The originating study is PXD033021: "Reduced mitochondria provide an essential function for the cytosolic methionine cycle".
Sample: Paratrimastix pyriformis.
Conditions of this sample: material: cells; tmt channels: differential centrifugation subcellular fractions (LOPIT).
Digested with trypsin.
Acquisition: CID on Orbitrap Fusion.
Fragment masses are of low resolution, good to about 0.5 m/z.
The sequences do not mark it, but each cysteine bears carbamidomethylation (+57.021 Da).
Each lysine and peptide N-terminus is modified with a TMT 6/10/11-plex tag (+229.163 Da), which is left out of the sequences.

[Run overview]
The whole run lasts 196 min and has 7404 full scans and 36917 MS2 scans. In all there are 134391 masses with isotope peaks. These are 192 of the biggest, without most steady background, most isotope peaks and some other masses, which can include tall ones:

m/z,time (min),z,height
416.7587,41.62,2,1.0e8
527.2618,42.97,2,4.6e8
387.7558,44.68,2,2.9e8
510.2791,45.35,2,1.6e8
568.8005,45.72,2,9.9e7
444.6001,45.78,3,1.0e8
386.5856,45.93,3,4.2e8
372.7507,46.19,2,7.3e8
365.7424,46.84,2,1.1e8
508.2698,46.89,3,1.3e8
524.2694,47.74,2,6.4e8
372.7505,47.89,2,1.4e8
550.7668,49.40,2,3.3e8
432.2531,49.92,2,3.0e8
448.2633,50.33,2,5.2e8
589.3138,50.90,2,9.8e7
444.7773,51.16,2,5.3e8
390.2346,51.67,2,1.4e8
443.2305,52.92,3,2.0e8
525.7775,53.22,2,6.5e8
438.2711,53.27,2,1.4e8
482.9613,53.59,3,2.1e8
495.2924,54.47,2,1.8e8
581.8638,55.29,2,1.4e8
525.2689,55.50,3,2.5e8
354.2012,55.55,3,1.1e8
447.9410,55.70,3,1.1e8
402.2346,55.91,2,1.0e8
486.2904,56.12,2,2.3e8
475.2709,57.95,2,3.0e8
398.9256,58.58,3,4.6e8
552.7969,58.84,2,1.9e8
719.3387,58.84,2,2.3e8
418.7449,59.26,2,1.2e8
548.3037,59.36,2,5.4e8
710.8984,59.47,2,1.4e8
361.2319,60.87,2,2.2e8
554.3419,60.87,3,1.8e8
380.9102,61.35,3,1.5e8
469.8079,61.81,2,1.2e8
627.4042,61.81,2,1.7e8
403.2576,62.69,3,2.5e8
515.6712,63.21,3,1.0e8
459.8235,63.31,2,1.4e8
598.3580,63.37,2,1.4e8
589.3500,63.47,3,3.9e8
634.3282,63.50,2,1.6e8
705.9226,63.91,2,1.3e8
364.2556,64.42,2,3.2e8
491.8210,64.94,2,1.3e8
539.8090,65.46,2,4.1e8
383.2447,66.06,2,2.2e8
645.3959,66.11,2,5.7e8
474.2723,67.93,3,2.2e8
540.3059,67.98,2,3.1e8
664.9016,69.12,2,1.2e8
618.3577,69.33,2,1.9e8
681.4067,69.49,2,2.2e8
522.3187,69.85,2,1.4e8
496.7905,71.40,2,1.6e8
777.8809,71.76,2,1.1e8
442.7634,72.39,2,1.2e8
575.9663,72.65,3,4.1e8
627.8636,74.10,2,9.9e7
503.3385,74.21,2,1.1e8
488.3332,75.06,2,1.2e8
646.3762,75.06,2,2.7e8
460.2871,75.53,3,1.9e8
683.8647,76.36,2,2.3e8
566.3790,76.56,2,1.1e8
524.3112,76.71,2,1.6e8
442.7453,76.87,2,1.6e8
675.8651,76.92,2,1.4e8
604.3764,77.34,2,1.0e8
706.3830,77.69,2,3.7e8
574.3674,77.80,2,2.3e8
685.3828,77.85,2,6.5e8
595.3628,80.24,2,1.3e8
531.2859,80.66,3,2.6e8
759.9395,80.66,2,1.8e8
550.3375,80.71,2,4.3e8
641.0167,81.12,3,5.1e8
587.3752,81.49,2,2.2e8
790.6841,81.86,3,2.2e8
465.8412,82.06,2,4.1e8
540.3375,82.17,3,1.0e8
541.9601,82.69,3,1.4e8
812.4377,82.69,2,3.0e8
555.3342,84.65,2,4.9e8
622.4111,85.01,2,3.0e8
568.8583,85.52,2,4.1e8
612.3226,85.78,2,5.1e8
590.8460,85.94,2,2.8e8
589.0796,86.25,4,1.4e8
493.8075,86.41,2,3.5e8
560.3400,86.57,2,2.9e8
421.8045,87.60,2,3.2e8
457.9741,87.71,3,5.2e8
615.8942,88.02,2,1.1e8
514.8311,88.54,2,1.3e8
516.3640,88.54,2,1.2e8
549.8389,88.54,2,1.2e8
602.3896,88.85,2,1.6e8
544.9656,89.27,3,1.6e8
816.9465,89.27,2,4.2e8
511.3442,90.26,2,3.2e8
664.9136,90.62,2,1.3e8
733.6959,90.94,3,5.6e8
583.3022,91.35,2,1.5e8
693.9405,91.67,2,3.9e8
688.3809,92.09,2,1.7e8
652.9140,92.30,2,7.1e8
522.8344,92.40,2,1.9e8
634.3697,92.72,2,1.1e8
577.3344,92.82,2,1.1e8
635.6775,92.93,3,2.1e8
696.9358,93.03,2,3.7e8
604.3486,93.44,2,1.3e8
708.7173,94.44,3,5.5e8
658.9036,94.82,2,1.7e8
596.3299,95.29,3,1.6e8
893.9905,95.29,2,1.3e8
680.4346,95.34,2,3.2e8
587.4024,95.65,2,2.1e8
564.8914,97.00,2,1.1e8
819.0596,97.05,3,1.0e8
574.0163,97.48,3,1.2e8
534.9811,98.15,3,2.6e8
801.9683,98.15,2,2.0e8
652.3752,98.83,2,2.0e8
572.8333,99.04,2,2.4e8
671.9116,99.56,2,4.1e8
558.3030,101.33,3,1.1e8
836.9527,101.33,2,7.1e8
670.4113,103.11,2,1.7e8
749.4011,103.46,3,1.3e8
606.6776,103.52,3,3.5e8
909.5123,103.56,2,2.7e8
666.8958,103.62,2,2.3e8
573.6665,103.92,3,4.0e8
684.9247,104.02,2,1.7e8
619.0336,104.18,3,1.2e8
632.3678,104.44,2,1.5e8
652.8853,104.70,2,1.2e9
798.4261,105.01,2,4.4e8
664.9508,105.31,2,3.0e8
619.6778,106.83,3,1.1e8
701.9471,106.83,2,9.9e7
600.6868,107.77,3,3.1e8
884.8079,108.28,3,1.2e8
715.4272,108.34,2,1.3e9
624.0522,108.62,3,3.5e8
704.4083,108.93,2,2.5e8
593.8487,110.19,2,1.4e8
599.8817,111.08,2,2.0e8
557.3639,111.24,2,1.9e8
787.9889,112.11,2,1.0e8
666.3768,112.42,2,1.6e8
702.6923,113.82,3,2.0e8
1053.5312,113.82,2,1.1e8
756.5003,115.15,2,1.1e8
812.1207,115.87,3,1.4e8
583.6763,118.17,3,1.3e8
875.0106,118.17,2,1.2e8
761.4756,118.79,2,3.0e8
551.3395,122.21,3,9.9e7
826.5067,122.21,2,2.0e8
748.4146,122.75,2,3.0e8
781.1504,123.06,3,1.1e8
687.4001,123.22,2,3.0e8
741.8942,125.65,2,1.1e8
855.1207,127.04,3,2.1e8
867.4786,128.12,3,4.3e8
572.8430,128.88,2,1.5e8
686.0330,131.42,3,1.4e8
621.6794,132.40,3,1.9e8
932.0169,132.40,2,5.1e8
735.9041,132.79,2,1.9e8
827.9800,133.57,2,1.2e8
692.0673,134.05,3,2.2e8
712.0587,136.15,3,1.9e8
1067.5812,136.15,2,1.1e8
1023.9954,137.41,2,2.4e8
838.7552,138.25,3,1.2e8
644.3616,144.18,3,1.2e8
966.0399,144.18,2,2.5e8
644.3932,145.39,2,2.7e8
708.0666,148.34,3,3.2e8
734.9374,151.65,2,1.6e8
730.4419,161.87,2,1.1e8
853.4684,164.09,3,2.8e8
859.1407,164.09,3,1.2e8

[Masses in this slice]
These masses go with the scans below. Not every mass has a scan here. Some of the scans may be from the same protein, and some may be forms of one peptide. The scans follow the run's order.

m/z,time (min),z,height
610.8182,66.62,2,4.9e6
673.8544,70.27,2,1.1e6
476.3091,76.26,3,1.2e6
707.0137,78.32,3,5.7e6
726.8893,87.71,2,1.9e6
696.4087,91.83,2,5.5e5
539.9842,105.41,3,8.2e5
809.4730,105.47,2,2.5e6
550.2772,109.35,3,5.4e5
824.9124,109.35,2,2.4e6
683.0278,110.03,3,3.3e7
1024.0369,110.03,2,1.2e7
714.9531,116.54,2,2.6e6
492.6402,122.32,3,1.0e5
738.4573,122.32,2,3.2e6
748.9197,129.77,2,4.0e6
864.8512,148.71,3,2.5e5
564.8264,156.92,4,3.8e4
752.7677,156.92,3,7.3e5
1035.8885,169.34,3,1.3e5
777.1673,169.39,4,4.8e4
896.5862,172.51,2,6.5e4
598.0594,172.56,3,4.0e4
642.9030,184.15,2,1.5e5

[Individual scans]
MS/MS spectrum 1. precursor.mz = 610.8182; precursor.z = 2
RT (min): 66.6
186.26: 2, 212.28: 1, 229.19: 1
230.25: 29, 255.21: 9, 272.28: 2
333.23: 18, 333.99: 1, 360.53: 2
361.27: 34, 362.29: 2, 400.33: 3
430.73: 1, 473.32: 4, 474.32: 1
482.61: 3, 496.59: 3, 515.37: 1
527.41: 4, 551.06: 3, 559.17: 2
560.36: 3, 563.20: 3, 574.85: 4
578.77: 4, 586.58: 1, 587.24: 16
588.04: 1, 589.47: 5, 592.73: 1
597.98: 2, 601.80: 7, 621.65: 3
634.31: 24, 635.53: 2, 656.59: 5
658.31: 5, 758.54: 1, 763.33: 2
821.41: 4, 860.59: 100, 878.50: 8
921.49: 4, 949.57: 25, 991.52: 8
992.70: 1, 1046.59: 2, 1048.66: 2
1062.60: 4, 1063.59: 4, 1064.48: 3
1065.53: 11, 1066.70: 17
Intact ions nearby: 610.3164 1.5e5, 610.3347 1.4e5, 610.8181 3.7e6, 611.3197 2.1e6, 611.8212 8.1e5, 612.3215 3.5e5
Peak annotations: y2 at 272.28 | y4 at 400.33 | y5 at 563.20 | y6 at 634.31 | y8 at 860.59 | b1 at 361.27 | b3 at 587.24 | b4 at 658.31 | b5 at 821.41 | b6 at 878.50 | b7 at 949.57 | b8 at 1046.59 | y2-NH3 at 255.21 | a1 at 333.23 | a3 at 559.17 | a7 at 921.49 | parent-H2O 2+ at 601.80 | b1 iso1 at 362.29 | b3 iso1 at 588.04
Best candidate: MPEAYGAPR
P(correct): 0.99
Source protein: rRNA-processing protein FCF1 (PAPYR_3658, A0ABQ8UU60)

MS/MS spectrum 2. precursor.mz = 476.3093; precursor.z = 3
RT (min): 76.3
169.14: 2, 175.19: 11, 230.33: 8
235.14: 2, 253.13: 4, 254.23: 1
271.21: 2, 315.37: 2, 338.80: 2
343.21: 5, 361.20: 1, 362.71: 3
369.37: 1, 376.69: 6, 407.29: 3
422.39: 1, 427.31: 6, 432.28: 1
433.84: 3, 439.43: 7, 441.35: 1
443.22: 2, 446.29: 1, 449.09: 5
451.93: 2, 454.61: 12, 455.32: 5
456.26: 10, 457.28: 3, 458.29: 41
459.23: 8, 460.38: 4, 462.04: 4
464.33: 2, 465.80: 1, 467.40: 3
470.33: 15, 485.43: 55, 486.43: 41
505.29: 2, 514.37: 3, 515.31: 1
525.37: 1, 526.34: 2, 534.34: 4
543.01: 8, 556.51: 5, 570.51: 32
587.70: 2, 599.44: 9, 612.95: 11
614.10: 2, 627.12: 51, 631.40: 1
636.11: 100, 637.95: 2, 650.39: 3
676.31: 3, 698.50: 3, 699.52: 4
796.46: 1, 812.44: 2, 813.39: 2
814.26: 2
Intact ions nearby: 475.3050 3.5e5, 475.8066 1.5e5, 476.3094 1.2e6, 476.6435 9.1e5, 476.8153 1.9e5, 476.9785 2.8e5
Peak annotations: none
Best candidate: no confident match

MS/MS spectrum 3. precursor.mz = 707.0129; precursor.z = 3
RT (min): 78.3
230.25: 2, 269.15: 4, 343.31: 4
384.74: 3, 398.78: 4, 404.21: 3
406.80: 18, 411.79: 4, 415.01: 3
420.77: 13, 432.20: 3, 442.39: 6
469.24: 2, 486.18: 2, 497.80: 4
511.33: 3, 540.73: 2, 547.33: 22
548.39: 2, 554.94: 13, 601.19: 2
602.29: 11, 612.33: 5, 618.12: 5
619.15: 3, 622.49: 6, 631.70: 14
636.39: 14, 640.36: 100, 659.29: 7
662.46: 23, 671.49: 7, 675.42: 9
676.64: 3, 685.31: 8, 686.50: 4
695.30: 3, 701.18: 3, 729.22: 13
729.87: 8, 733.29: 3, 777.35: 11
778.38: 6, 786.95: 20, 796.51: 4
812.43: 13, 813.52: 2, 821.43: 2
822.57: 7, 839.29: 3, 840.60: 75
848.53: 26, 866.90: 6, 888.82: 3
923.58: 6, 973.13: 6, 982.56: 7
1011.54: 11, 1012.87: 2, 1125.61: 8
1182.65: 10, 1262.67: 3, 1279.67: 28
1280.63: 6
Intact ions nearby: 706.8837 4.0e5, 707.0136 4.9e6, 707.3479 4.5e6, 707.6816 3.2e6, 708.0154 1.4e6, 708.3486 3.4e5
Peak annotations: y4 at 547.33 | y5 at 662.46 | y6 at 777.35 | y7 at 848.53 | y8 at 1011.54 | y9 at 1125.61 | y10 at 1182.65 | y11 at 1279.67 | y11 2+ at 640.36 | b1 at 343.31 | b2 at 442.39 | b5 at 840.60 | b5 2+ at 420.77 | b9 2+ at 636.39 | b11 2+ at 729.22 | b12 2+ at 786.95 | b13 2+ at 866.90 | b14 2+ at 923.58 | b15 2+ at 973.13 | y11-NH3 at 1262.67 | b5-H2O at 822.57 | a4 at 675.42 | y4 iso1 at 548.39 | y6 iso1 at 778.38 | y11 iso1 at 1280.63
Best candidate: IVCTHPGNYADDCIVR
P(correct): 0.99
Source protein: rRNA-processing protein FCF1 (PAPYR_3658, A0ABQ8UU60)

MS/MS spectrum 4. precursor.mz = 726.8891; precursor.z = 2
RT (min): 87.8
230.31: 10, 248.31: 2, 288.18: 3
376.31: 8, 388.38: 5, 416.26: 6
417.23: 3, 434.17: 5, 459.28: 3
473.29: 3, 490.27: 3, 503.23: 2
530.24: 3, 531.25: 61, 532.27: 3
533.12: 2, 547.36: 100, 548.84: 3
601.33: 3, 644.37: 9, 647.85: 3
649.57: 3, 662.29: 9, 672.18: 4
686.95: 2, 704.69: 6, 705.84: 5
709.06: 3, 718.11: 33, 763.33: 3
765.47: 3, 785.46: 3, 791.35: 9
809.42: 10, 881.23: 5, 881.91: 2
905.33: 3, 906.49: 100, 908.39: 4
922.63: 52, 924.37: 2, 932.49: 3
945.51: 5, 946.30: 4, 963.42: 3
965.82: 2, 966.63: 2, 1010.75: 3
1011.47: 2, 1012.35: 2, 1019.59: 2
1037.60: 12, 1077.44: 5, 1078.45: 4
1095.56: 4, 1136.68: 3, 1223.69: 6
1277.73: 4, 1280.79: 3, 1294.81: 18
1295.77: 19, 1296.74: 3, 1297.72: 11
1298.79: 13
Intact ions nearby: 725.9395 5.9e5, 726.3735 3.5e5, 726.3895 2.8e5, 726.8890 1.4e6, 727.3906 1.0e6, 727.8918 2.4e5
Peak annotations: y1 at 376.31 | y2 at 490.27 | y3 at 547.36 | y4 at 662.29 | y5 at 809.42 | y6 at 922.63 | y7 at 1037.60 | b2 at 416.26 | b3 at 531.25 | b4 at 644.37 | b5 at 791.35 | b6 at 906.49 | b7 at 963.42 | b8 at 1077.44 | y2-NH3 at 473.29 | y3-NH3 at 530.24 | y7-H2O at 1019.59 | b7-H2O at 945.51 | a2 at 388.38 | a3 at 503.23 | parent-H2O 2+ at 718.11 | b3 iso1 at 532.27 | b8 iso1 at 1078.45
Best candidate: GEDLFDGNK
P(correct): 0.99
Source protein: G-protein-coupled receptor family protein (PAPYR_76, A0ABQ8UYM0)

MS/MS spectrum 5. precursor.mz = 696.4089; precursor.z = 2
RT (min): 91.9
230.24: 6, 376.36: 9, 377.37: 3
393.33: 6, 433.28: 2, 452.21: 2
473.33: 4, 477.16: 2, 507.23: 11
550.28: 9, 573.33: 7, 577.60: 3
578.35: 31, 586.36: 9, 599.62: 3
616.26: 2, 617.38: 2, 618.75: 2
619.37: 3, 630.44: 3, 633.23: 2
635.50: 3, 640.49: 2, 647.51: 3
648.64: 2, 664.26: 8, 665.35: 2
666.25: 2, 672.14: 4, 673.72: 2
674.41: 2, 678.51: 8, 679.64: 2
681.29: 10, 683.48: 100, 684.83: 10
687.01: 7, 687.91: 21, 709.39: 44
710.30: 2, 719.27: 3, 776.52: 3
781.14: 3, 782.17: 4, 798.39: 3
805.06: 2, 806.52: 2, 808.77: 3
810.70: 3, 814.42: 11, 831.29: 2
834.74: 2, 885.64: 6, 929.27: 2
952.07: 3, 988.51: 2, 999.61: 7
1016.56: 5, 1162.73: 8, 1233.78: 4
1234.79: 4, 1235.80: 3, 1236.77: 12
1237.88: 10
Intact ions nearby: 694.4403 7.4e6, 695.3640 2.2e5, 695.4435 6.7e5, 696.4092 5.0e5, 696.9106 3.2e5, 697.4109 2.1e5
Peak annotations: y1 at 376.36 | y3 at 586.36 | y4 at 683.48 | y5 at 814.42 | b1 at 393.33 | b2 at 507.23 | b3 at 578.35 | b4 at 709.39 | b5 at 806.52 | b7 at 1016.56 | a3 at 550.28 | a4 at 681.29 | y1 iso1 at 377.37 | b4 iso1 at 710.30
Best candidate: YNAMPPLK
P(correct): 0.99
Source protein: Structural maintenance of chromosomes protein 1 (PAPYR_10538, A0ABQ8U5Q9)

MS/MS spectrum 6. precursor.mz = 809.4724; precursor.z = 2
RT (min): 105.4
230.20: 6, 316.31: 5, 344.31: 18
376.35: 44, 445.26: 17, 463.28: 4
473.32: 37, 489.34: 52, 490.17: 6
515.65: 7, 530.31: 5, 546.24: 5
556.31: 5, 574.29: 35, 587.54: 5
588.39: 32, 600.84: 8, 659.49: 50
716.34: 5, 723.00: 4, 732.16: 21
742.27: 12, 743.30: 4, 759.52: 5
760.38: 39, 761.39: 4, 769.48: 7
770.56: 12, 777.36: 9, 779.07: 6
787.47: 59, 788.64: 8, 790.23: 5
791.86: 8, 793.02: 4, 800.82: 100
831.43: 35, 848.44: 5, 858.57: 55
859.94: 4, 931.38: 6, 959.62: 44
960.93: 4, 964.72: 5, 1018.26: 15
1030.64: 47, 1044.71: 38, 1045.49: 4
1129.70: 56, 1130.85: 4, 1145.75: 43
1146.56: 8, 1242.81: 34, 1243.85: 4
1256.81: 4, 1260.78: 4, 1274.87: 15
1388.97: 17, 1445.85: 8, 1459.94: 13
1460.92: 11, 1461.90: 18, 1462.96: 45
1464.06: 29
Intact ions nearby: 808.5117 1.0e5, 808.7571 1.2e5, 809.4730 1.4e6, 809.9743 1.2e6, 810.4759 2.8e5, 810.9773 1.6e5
Peak annotations: y1 at 376.35 | y2 at 489.34 | y3 at 588.39 | y4 at 659.49 | y5 at 787.47 | y6 at 858.57 | y7 at 1044.71 | y8 at 1145.75 | y9 at 1274.87 | b1 at 344.31 | b2 at 473.32 | b3 at 574.29 | b4 at 760.38 | b5 at 831.43 | b6 at 959.62 | b7 at 1030.64 | b8 at 1129.70 | b9 at 1242.81 | y5-H2O at 769.48 | y5-NH3 at 770.56 | y9-H2O at 1256.81 | b3-H2O at 556.31 | b4-H2O at 742.27 | a1 at 316.31 | a2 at 445.26 | a3 at 546.24 | parent-H2O 2+ at 800.82 | y2 iso1 at 490.17 | b4 iso1 at 761.39 | y5 iso1 at 788.64 | b8 iso1 at 1130.85 | y8 iso1 at 1146.56 | b9 iso1 at 1243.85
Best candidate: NETWAQAVLK
P(correct): 0.99
Source protein: Xpg i-region protein (PAPYR_4929, A0ABQ8UIS4)

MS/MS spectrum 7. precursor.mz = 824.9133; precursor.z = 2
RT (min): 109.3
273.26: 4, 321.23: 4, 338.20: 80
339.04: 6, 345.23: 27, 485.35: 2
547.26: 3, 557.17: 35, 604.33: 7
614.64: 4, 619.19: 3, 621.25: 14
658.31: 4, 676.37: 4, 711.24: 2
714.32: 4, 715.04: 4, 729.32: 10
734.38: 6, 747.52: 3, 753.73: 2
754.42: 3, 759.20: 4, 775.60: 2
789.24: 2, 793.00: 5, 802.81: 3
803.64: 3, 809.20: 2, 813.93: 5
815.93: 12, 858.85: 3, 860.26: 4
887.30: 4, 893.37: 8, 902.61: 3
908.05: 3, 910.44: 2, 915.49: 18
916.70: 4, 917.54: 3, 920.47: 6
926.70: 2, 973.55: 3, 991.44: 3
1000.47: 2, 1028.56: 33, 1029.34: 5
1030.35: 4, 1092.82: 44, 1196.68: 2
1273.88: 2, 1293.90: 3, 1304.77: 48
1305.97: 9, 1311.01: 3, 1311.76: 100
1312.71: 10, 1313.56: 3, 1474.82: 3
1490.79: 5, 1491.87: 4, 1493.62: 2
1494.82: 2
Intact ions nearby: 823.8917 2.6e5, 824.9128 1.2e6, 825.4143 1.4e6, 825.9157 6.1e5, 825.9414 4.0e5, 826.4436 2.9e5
Peak annotations: y2 at 338.20 | y5 at 621.25 | y6 at 734.38 | y7 at 920.47 | y8 at 991.44 | y9 at 1092.82 | y11 at 1304.77 | b1 at 345.23 | b3 at 557.17 | b4 at 658.31 | b5 at 729.32 | b6 at 915.49 | b7 at 1028.56 | b9 at 1196.68 | b10 at 1311.76 | b11 at 1474.82 | y2-NH3 at 321.23 | y8-H2O at 973.55 | parent-H2O 2+ at 815.93 | y11 iso1 at 1305.97 | b10 iso1 at 1312.71
Best candidate: DPDTAWLPADYR
P(correct): 0.99
Source protein: CATSPERD/E C-terminal domain-containing protein (PAPYR_2962, A0ABQ8UTP0)

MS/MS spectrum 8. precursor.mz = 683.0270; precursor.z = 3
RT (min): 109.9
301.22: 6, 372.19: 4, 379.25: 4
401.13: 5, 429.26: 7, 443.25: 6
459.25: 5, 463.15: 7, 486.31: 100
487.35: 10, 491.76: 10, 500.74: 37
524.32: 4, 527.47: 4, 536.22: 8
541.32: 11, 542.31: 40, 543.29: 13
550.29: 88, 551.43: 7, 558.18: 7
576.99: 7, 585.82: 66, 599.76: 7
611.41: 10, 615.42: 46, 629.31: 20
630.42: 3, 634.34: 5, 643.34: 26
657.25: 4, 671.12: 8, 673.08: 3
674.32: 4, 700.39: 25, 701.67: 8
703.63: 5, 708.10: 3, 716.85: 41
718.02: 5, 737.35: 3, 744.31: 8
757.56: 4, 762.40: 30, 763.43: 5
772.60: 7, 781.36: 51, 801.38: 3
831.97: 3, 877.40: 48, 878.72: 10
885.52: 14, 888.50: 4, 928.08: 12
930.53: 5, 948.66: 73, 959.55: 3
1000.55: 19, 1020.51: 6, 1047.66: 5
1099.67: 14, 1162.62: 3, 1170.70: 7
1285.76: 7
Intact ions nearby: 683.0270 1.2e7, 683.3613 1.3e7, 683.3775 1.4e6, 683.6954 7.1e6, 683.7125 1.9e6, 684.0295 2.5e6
Peak annotations: y4 at 486.31 | y5 at 615.42 | y6 at 762.40 | y7 at 877.40 | y8 at 948.66 | y9 at 1047.66 | y10 at 1162.62 | y12 2+ at 674.32 | b1 at 301.22 | b2 at 429.26 | b3 at 542.31 | b4 at 629.31 | b5 at 700.39 | b6 at 757.56 | b7 at 885.52 | b8 at 1000.55 | b8 2+ at 500.74 | b9 at 1099.67 | b9 2+ at 550.29 | b10 at 1170.70 | b10 2+ at 585.82 | b11 at 1285.76 | b11 2+ at 643.34 | b12 2+ at 716.85 | b13 2+ at 781.36 | y3-NH3 at 372.19 | b4-H2O at 611.41 | b8-H2O 2+ at 491.76 | b9-H2O 2+ at 541.32 | b11-H2O 2+ at 634.34 | b16-H2O 2+ at 928.08 | y14-H2O 2+ or y6-H2O at 744.31 | y4 iso1 at 487.35 | b3 iso1 at 543.29 | b4 iso1 at 630.42 | y6 iso1 at 763.43
Best candidate: AQISAGQDVADFEPTLR
P(correct): 0.99
Source protein: Nucleolar protein 58 (PAPYR_4660, A0ABQ8URK7)

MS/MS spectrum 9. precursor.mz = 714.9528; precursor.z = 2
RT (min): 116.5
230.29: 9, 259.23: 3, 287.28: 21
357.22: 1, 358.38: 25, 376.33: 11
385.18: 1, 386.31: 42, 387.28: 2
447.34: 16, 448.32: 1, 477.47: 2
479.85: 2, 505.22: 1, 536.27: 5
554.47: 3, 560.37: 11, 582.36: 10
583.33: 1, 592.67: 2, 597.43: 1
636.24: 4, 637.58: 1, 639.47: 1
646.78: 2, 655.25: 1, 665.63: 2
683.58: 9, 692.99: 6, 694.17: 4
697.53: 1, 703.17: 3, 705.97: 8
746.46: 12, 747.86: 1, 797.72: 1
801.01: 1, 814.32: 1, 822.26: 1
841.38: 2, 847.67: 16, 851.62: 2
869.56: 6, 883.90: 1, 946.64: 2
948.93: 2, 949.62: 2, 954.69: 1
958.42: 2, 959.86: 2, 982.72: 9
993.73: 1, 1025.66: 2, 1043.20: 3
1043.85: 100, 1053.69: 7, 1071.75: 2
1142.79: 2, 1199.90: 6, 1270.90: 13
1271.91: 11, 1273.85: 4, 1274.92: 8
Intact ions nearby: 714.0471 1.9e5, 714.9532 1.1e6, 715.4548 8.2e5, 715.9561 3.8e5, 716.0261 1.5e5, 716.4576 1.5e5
Peak annotations: y1 at 376.33 | y2 at 447.34 | y3 at 560.37 | y4 at 746.46 | y5 at 847.67 | y6 at 946.64 | y7 at 1043.85 | y8 at 1142.79 | b1 at 287.28 | b2 at 386.31 | b4 at 582.36 | b5 at 683.58 | b6 at 869.56 | b7 at 982.72 | b8 at 1053.69 | b6-H2O at 851.62 | a1 at 259.23 | a4 at 554.47 | a2 or y1-H2O at 358.38 | parent-H2O 2+ at 705.97 | b2 iso1 at 387.28 | y2 iso1 at 448.32 | b4 iso1 at 583.33
Best candidate: GVPVTWLAK
P(correct): 0.99
Source protein: CDP-diacylglycerol--glycerol-3-phosphate 3-phosphatidyltransferase (PAPYR_968, A0ABQ8UU33)

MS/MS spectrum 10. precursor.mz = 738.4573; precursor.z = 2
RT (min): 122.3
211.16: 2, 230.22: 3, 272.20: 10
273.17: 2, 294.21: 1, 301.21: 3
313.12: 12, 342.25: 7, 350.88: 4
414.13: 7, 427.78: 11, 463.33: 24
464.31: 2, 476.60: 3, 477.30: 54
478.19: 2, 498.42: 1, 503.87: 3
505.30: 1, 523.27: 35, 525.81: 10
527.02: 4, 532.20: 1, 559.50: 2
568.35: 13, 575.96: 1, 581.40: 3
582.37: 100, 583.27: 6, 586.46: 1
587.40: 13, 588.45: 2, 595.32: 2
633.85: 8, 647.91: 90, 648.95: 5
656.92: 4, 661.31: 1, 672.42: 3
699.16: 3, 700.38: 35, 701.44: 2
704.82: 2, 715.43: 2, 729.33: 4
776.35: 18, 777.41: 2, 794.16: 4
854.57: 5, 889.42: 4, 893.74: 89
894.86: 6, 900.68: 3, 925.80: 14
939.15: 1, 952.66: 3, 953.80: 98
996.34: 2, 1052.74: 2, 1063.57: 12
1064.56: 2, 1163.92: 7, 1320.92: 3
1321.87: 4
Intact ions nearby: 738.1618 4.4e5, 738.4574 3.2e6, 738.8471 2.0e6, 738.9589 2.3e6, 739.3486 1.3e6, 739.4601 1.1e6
Peak annotations: y2 at 313.12 | y4 at 523.27 | y7 at 776.35 | y8 at 889.42 | b1 at 587.40 | b2 at 700.38 | b4 at 854.57 | b4 2+ at 427.78 | b5 at 953.80 | b5 2+ at 477.30 | b6 2+ at 525.81 | b7 at 1163.92 | b7 2+ at 582.37 | b8 2+ at 647.91 | a2 at 672.42 | b1 iso1 at 588.45 | b2 iso1 at 701.44 | y7 iso1 at 777.41
Best candidate: KIPGVPIMY
P(correct): 0.99
Source protein: rRNA-processing protein FCF1 (PAPYR_3658, A0ABQ8UU60)

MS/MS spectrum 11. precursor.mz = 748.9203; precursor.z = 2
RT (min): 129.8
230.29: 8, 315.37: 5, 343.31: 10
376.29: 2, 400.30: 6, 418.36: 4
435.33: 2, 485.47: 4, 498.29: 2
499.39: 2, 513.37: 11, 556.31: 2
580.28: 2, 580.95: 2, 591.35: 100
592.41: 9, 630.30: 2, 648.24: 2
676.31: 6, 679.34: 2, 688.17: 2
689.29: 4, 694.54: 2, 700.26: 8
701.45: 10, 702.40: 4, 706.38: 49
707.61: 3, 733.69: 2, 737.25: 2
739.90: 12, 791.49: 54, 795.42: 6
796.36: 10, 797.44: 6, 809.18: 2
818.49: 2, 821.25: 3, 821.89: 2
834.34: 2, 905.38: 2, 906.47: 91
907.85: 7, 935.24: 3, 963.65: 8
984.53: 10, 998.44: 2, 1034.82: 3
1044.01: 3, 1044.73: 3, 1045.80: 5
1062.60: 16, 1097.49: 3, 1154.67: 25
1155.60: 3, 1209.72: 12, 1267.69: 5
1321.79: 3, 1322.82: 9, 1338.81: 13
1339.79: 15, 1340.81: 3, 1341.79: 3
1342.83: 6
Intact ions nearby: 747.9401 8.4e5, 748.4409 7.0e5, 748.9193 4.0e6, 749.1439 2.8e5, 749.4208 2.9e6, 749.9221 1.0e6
Peak annotations: y3 at 435.33 | y5 at 591.35 | y6 at 706.38 | y8 at 984.53 | y9 at 1097.49 | y10 at 1154.67 | b1 at 343.31 | b2 at 400.30 | b3 at 513.37 | b4 at 676.31 | b5 at 791.49 | b6 at 906.47 | b7 at 963.65 | b8 at 1062.60 | b9 at 1209.72 | b10 at 1322.82 | y3-NH3 at 418.36 | b8-H2O at 1044.73 | a1 at 315.37 | a3 at 485.47 | parent-H2O 2+ at 739.90 | y5 iso1 at 592.41 | y10 iso1 at 1155.60
Best candidate: LGLYDDGVFLR
P(correct): 0.99
Source protein: CATSPERD/E C-terminal domain-containing protein (PAPYR_2962, A0ABQ8UTP0)

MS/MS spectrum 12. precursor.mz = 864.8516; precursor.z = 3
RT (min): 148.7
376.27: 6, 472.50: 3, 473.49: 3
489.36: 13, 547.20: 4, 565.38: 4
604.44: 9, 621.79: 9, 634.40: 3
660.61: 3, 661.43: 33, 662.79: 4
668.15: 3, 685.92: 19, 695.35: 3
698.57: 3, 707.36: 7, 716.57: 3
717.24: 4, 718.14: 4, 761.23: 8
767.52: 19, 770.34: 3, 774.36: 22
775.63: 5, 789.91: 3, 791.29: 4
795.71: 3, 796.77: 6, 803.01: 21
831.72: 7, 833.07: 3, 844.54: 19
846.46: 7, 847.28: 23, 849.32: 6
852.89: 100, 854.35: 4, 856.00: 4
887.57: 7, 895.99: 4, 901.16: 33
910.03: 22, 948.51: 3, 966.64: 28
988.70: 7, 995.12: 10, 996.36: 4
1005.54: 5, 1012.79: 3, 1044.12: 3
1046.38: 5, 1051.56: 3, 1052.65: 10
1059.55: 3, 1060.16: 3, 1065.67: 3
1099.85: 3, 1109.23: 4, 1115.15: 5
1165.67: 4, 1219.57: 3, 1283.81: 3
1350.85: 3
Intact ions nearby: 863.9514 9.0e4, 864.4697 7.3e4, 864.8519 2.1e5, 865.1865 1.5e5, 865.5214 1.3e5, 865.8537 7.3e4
Peak annotations: y1 at 376.27 | y2 at 489.36 | y3 at 604.44 | y4 at 661.43 | y5 at 774.36 | y6 at 887.57 | y7 at 988.70 | y10 at 1350.85 | b5 2+ at 565.38 | b6 2+ at 621.79 | b7 2+ at 685.92 | b8 2+ at 767.52 | b9 2+ at 803.01 | b11 2+ at 910.03 | b12 2+ at 966.64 | b13 2+ at 995.12 | b14 2+ at 1052.65 | b10-H2O 2+ at 844.54 | b11-H2O 2+ at 901.16
Best candidate: QKVEWLQYATLLGDLK
P(correct): 0.99
Source protein: Xpg i-region protein (PAPYR_4929, A0ABQ8UIS4)

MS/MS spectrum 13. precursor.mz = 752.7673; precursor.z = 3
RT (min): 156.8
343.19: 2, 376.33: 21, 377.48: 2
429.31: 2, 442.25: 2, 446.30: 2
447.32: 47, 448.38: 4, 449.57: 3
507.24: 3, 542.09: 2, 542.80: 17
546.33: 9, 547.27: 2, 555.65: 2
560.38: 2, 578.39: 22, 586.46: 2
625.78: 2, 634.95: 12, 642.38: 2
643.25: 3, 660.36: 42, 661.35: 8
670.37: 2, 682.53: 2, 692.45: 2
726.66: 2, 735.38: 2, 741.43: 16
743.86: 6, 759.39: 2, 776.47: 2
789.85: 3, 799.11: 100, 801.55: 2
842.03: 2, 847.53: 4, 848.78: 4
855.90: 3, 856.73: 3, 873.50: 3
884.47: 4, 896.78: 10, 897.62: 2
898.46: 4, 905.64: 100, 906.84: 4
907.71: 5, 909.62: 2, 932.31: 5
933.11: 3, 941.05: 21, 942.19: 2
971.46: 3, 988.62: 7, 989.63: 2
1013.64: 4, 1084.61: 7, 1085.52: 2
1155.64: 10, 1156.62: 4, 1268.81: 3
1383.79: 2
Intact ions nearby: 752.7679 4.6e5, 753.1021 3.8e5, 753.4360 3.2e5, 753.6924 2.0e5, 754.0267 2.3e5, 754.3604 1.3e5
Peak annotations: y1 at 376.33 | y2 at 447.32 | y3 at 546.33 | y4 at 660.36 | y5 at 759.39 | y6 at 873.50 | y7 at 988.62 | b4 at 670.37 | b6 at 898.46 | b7 at 1013.64 | b8 at 1084.61 | b9 at 1155.64 | b10 at 1268.81 | b10 2+ at 634.95 | b11 at 1383.79 | b11 2+ at 692.45 | b13 2+ at 799.11 | b14 2+ at 855.90 | b15 2+ at 905.64 | b16 2+ at 941.05 | y2-H2O at 429.31 | y5-H2O at 741.43 | y7-NH3 at 971.46 | b15-H2O 2+ at 896.78 | y1 iso1 at 377.48 | y2 iso1 at 448.38 | y3 iso1 at 547.27 | y4 iso1 at 661.35 | y7 iso1 at 989.63 | b8 iso1 at 1085.52 | b9 iso1 at 1156.62
Best candidate: IVLDEVDAALDNVNVAK
P(correct): 0.99
Source protein: Structural maintenance of chromosomes protein 1 (PAPYR_10538, A0ABQ8U5Q9)

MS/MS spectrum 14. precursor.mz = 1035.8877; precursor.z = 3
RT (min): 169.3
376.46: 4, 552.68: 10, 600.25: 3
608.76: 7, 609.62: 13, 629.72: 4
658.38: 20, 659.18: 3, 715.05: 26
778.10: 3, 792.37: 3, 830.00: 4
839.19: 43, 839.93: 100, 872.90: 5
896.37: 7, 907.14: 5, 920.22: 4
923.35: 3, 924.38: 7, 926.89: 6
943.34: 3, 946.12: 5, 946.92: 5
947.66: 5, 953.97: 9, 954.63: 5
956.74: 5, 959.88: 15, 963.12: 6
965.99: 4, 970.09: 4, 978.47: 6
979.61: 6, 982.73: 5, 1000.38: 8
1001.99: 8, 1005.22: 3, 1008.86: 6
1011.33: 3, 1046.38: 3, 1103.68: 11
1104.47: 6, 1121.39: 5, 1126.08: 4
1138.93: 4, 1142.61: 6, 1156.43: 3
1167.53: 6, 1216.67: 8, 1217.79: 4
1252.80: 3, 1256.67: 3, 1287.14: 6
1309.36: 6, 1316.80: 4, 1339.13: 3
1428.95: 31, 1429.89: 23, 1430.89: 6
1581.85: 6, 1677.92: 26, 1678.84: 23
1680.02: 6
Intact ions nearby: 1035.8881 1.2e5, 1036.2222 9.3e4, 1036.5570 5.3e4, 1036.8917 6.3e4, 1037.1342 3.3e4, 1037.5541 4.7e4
Peak annotations: y15 at 1677.92 | y15 2+ at 839.19 | y18 2+ at 1001.99 | b8 at 1103.68 | b8 2+ at 552.68 | b9 at 1216.67 | b10 2+ at 658.38 | b11 at 1428.95 | b11 2+ at 715.05 | b9 iso1 at 1217.79 | b11 iso1 at 1429.89 | y15 iso1 at 1678.84
Best candidate: EQLLADFGIVLPPPETPTPTQAWEAR
P(correct): 0.90
Source protein: Uncharacterized protein (PAPYR_3215, A0ABQ8UQ57)

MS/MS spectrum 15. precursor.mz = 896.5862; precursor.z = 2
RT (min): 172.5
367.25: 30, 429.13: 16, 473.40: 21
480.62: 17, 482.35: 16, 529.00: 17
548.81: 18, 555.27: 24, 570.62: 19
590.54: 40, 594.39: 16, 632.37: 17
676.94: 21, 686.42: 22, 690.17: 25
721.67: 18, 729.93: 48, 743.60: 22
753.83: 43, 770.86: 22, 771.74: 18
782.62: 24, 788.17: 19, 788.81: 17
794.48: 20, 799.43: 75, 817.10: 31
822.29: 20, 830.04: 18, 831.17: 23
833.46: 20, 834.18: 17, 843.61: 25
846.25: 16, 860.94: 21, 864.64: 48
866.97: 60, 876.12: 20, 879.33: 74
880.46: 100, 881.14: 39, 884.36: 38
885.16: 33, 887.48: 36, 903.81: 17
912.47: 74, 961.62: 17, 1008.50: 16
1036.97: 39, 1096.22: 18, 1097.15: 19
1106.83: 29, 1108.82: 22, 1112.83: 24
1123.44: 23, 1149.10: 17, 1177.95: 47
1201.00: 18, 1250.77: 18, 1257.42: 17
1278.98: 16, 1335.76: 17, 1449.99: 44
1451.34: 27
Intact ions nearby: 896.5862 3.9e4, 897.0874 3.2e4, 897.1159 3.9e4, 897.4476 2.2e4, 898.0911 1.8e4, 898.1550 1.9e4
Peak annotations: y8 at 880.46 | y10 at 1106.83 | y11 at 1177.95 | y13 at 1335.76 | y14 at 1449.99 | b5 at 686.42 | b6 at 799.43 | b7 at 912.47 | b6-NH3 at 782.62 | a2 at 429.13 | y12 or b11 at 1278.98 | parent-H2O 2+ at 887.48
Best candidate: LNGTALIPAVVILLR
P(correct): 0.99
Source protein: CDP-diacylglycerol--glycerol-3-phosphate 3-phosphatidyltransferase (PAPYR_968, A0ABQ8UU33)

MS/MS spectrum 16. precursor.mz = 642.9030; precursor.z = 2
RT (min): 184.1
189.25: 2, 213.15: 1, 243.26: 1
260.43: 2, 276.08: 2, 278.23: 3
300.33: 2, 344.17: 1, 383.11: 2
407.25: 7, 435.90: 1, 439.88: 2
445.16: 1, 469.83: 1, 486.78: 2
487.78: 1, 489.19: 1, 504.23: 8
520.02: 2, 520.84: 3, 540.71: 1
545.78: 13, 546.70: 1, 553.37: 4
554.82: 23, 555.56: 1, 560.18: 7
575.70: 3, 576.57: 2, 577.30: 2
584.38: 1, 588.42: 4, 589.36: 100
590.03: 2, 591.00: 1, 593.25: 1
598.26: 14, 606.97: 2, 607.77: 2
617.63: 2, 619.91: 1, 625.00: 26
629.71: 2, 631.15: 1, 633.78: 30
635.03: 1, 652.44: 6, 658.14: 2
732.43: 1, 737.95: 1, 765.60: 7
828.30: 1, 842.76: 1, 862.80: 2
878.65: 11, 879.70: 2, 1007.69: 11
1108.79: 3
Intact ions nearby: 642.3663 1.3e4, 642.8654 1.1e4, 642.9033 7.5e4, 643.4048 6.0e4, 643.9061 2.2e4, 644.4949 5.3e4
Peak annotations: y3 at 278.23 | y4 at 407.25 | b3 at 553.37 | b4 at 652.44 | b5 at 765.60 | b6 at 878.65 | b7 at 1007.69 | b8 at 1108.79 | parent-H2O 2+ at 633.78 | b6 iso1 at 879.70
Best candidate: PLLVLLETSA
P(correct): 0.99
Source protein: Nucleolar protein 58 (PAPYR_4660, A0ABQ8URK7)

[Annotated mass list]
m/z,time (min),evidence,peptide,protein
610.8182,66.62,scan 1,MPEAYGAPR,rRNA-processing protein FCF1 (A0ABQ8UU60)
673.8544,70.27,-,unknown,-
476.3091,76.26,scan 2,unknown,-
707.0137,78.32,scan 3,IVCTHPGNYADDCIVR,rRNA-processing protein FCF1 (A0ABQ8UU60)
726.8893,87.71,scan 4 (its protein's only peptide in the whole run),GEDLFDGNK,G-protein-coupled receptor family protein (A0ABQ8UYM0) (rests on one peptide)
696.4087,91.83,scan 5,YNAMPPLK,Structural maintenance of chromosomes protein 1 (A0ABQ8U5Q9)
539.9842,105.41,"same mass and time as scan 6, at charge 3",NETWAQAVLK,Xpg i-region protein (A0ABQ8UIS4)
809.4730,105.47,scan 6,NETWAQAVLK,Xpg i-region protein (A0ABQ8UIS4)
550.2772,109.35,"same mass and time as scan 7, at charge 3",DPDTAWLPADYR,CATSPERD/E C-terminal domain-containing protein (A0ABQ8UTP0)
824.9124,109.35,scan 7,DPDTAWLPADYR,CATSPERD/E C-terminal domain-containing protein (A0ABQ8UTP0)
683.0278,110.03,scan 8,AQISAGQDVADFEPTLR,Nucleolar protein 58 (A0ABQ8URK7)
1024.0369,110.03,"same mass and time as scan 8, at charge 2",AQISAGQDVADFEPTLR,Nucleolar protein 58 (A0ABQ8URK7)
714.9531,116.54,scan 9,GVPVTWLAK,CDP-diacylglycerol--glycerol-3-phosphate 3-phosphatidyltransferase (A0ABQ8UU33)
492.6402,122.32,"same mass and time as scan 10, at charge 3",KIPGVPIMY,rRNA-processing protein FCF1 (A0ABQ8UU60)
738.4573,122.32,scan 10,KIPGVPIMY,rRNA-processing protein FCF1 (A0ABQ8UU60)
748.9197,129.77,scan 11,LGLYDDGVFLR,CATSPERD/E C-terminal domain-containing protein (A0ABQ8UTP0)
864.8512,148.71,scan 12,QKVEWLQYATLLGDLK,Xpg i-region protein (A0ABQ8UIS4)
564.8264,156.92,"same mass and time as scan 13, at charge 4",IVLDEVDAALDNVNVAK,Structural maintenance of chromosomes protein 1 (A0ABQ8U5Q9)
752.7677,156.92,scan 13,IVLDEVDAALDNVNVAK,Structural maintenance of chromosomes protein 1 (A0ABQ8U5Q9)
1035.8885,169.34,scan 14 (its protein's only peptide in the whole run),EQLLADFGIVLPPPETPTPTQAWEAR,Uncharacterized protein (A0ABQ8UQ57) (rests on one peptide)
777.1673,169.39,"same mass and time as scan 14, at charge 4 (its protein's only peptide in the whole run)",EQLLADFGIVLPPPETPTPTQAWEAR,Uncharacterized protein (A0ABQ8UQ57) (rests on one peptide)
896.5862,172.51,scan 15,LNGTALIPAVVILLR,CDP-diacylglycerol--glycerol-3-phosphate 3-phosphatidyltransferase (A0ABQ8UU33)
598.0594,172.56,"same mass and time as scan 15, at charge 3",LNGTALIPAVVILLR,CDP-diacylglycerol--glycerol-3-phosphate 3-phosphatidyltransferase (A0ABQ8UU33)
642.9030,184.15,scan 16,PLLVLLETSA,Nucleolar protein 58 (A0ABQ8URK7)

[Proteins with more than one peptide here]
- Scans 1, 3 and 10: 3 peptides of rRNA-processing protein FCF1 (PAPYR_3658, A0ABQ8UU60). These scans cover residues 130-145, 168-176 and 189-197 of its 198 residues.
- Scans 5 and 13: 2 peptides of Structural maintenance of chromosomes protein 1 (PAPYR_10538, A0ABQ8U5Q9). These scans cover residues 126-133 and 166-182 of its 365 residues.
- Scans 6 and 12: 2 peptides of Xpg i-region protein (PAPYR_4929, A0ABQ8UIS4). These scans cover residues 197-212 and 269-278 of its 296 residues.
- Scans 7 and 11: 2 peptides of CATSPERD/E C-terminal domain-containing protein (PAPYR_2962, A0ABQ8UTP0). These scans cover residues 877-887 and 945-956 of its 1063 residues.
- Scans 8 and 16: 2 peptides of Nucleolar protein 58 (PAPYR_4660, A0ABQ8URK7). These scans cover residues 2-11 and 24-40 of its 445 residues.
- Scans 9 and 15: 2 peptides of CDP-diacylglycerol--glycerol-3-phosphate 3-phosphatidyltransferase (PAPYR_968, A0ABQ8UU33). These scans cover residues 92-106 and 124-132 of its 197 residues.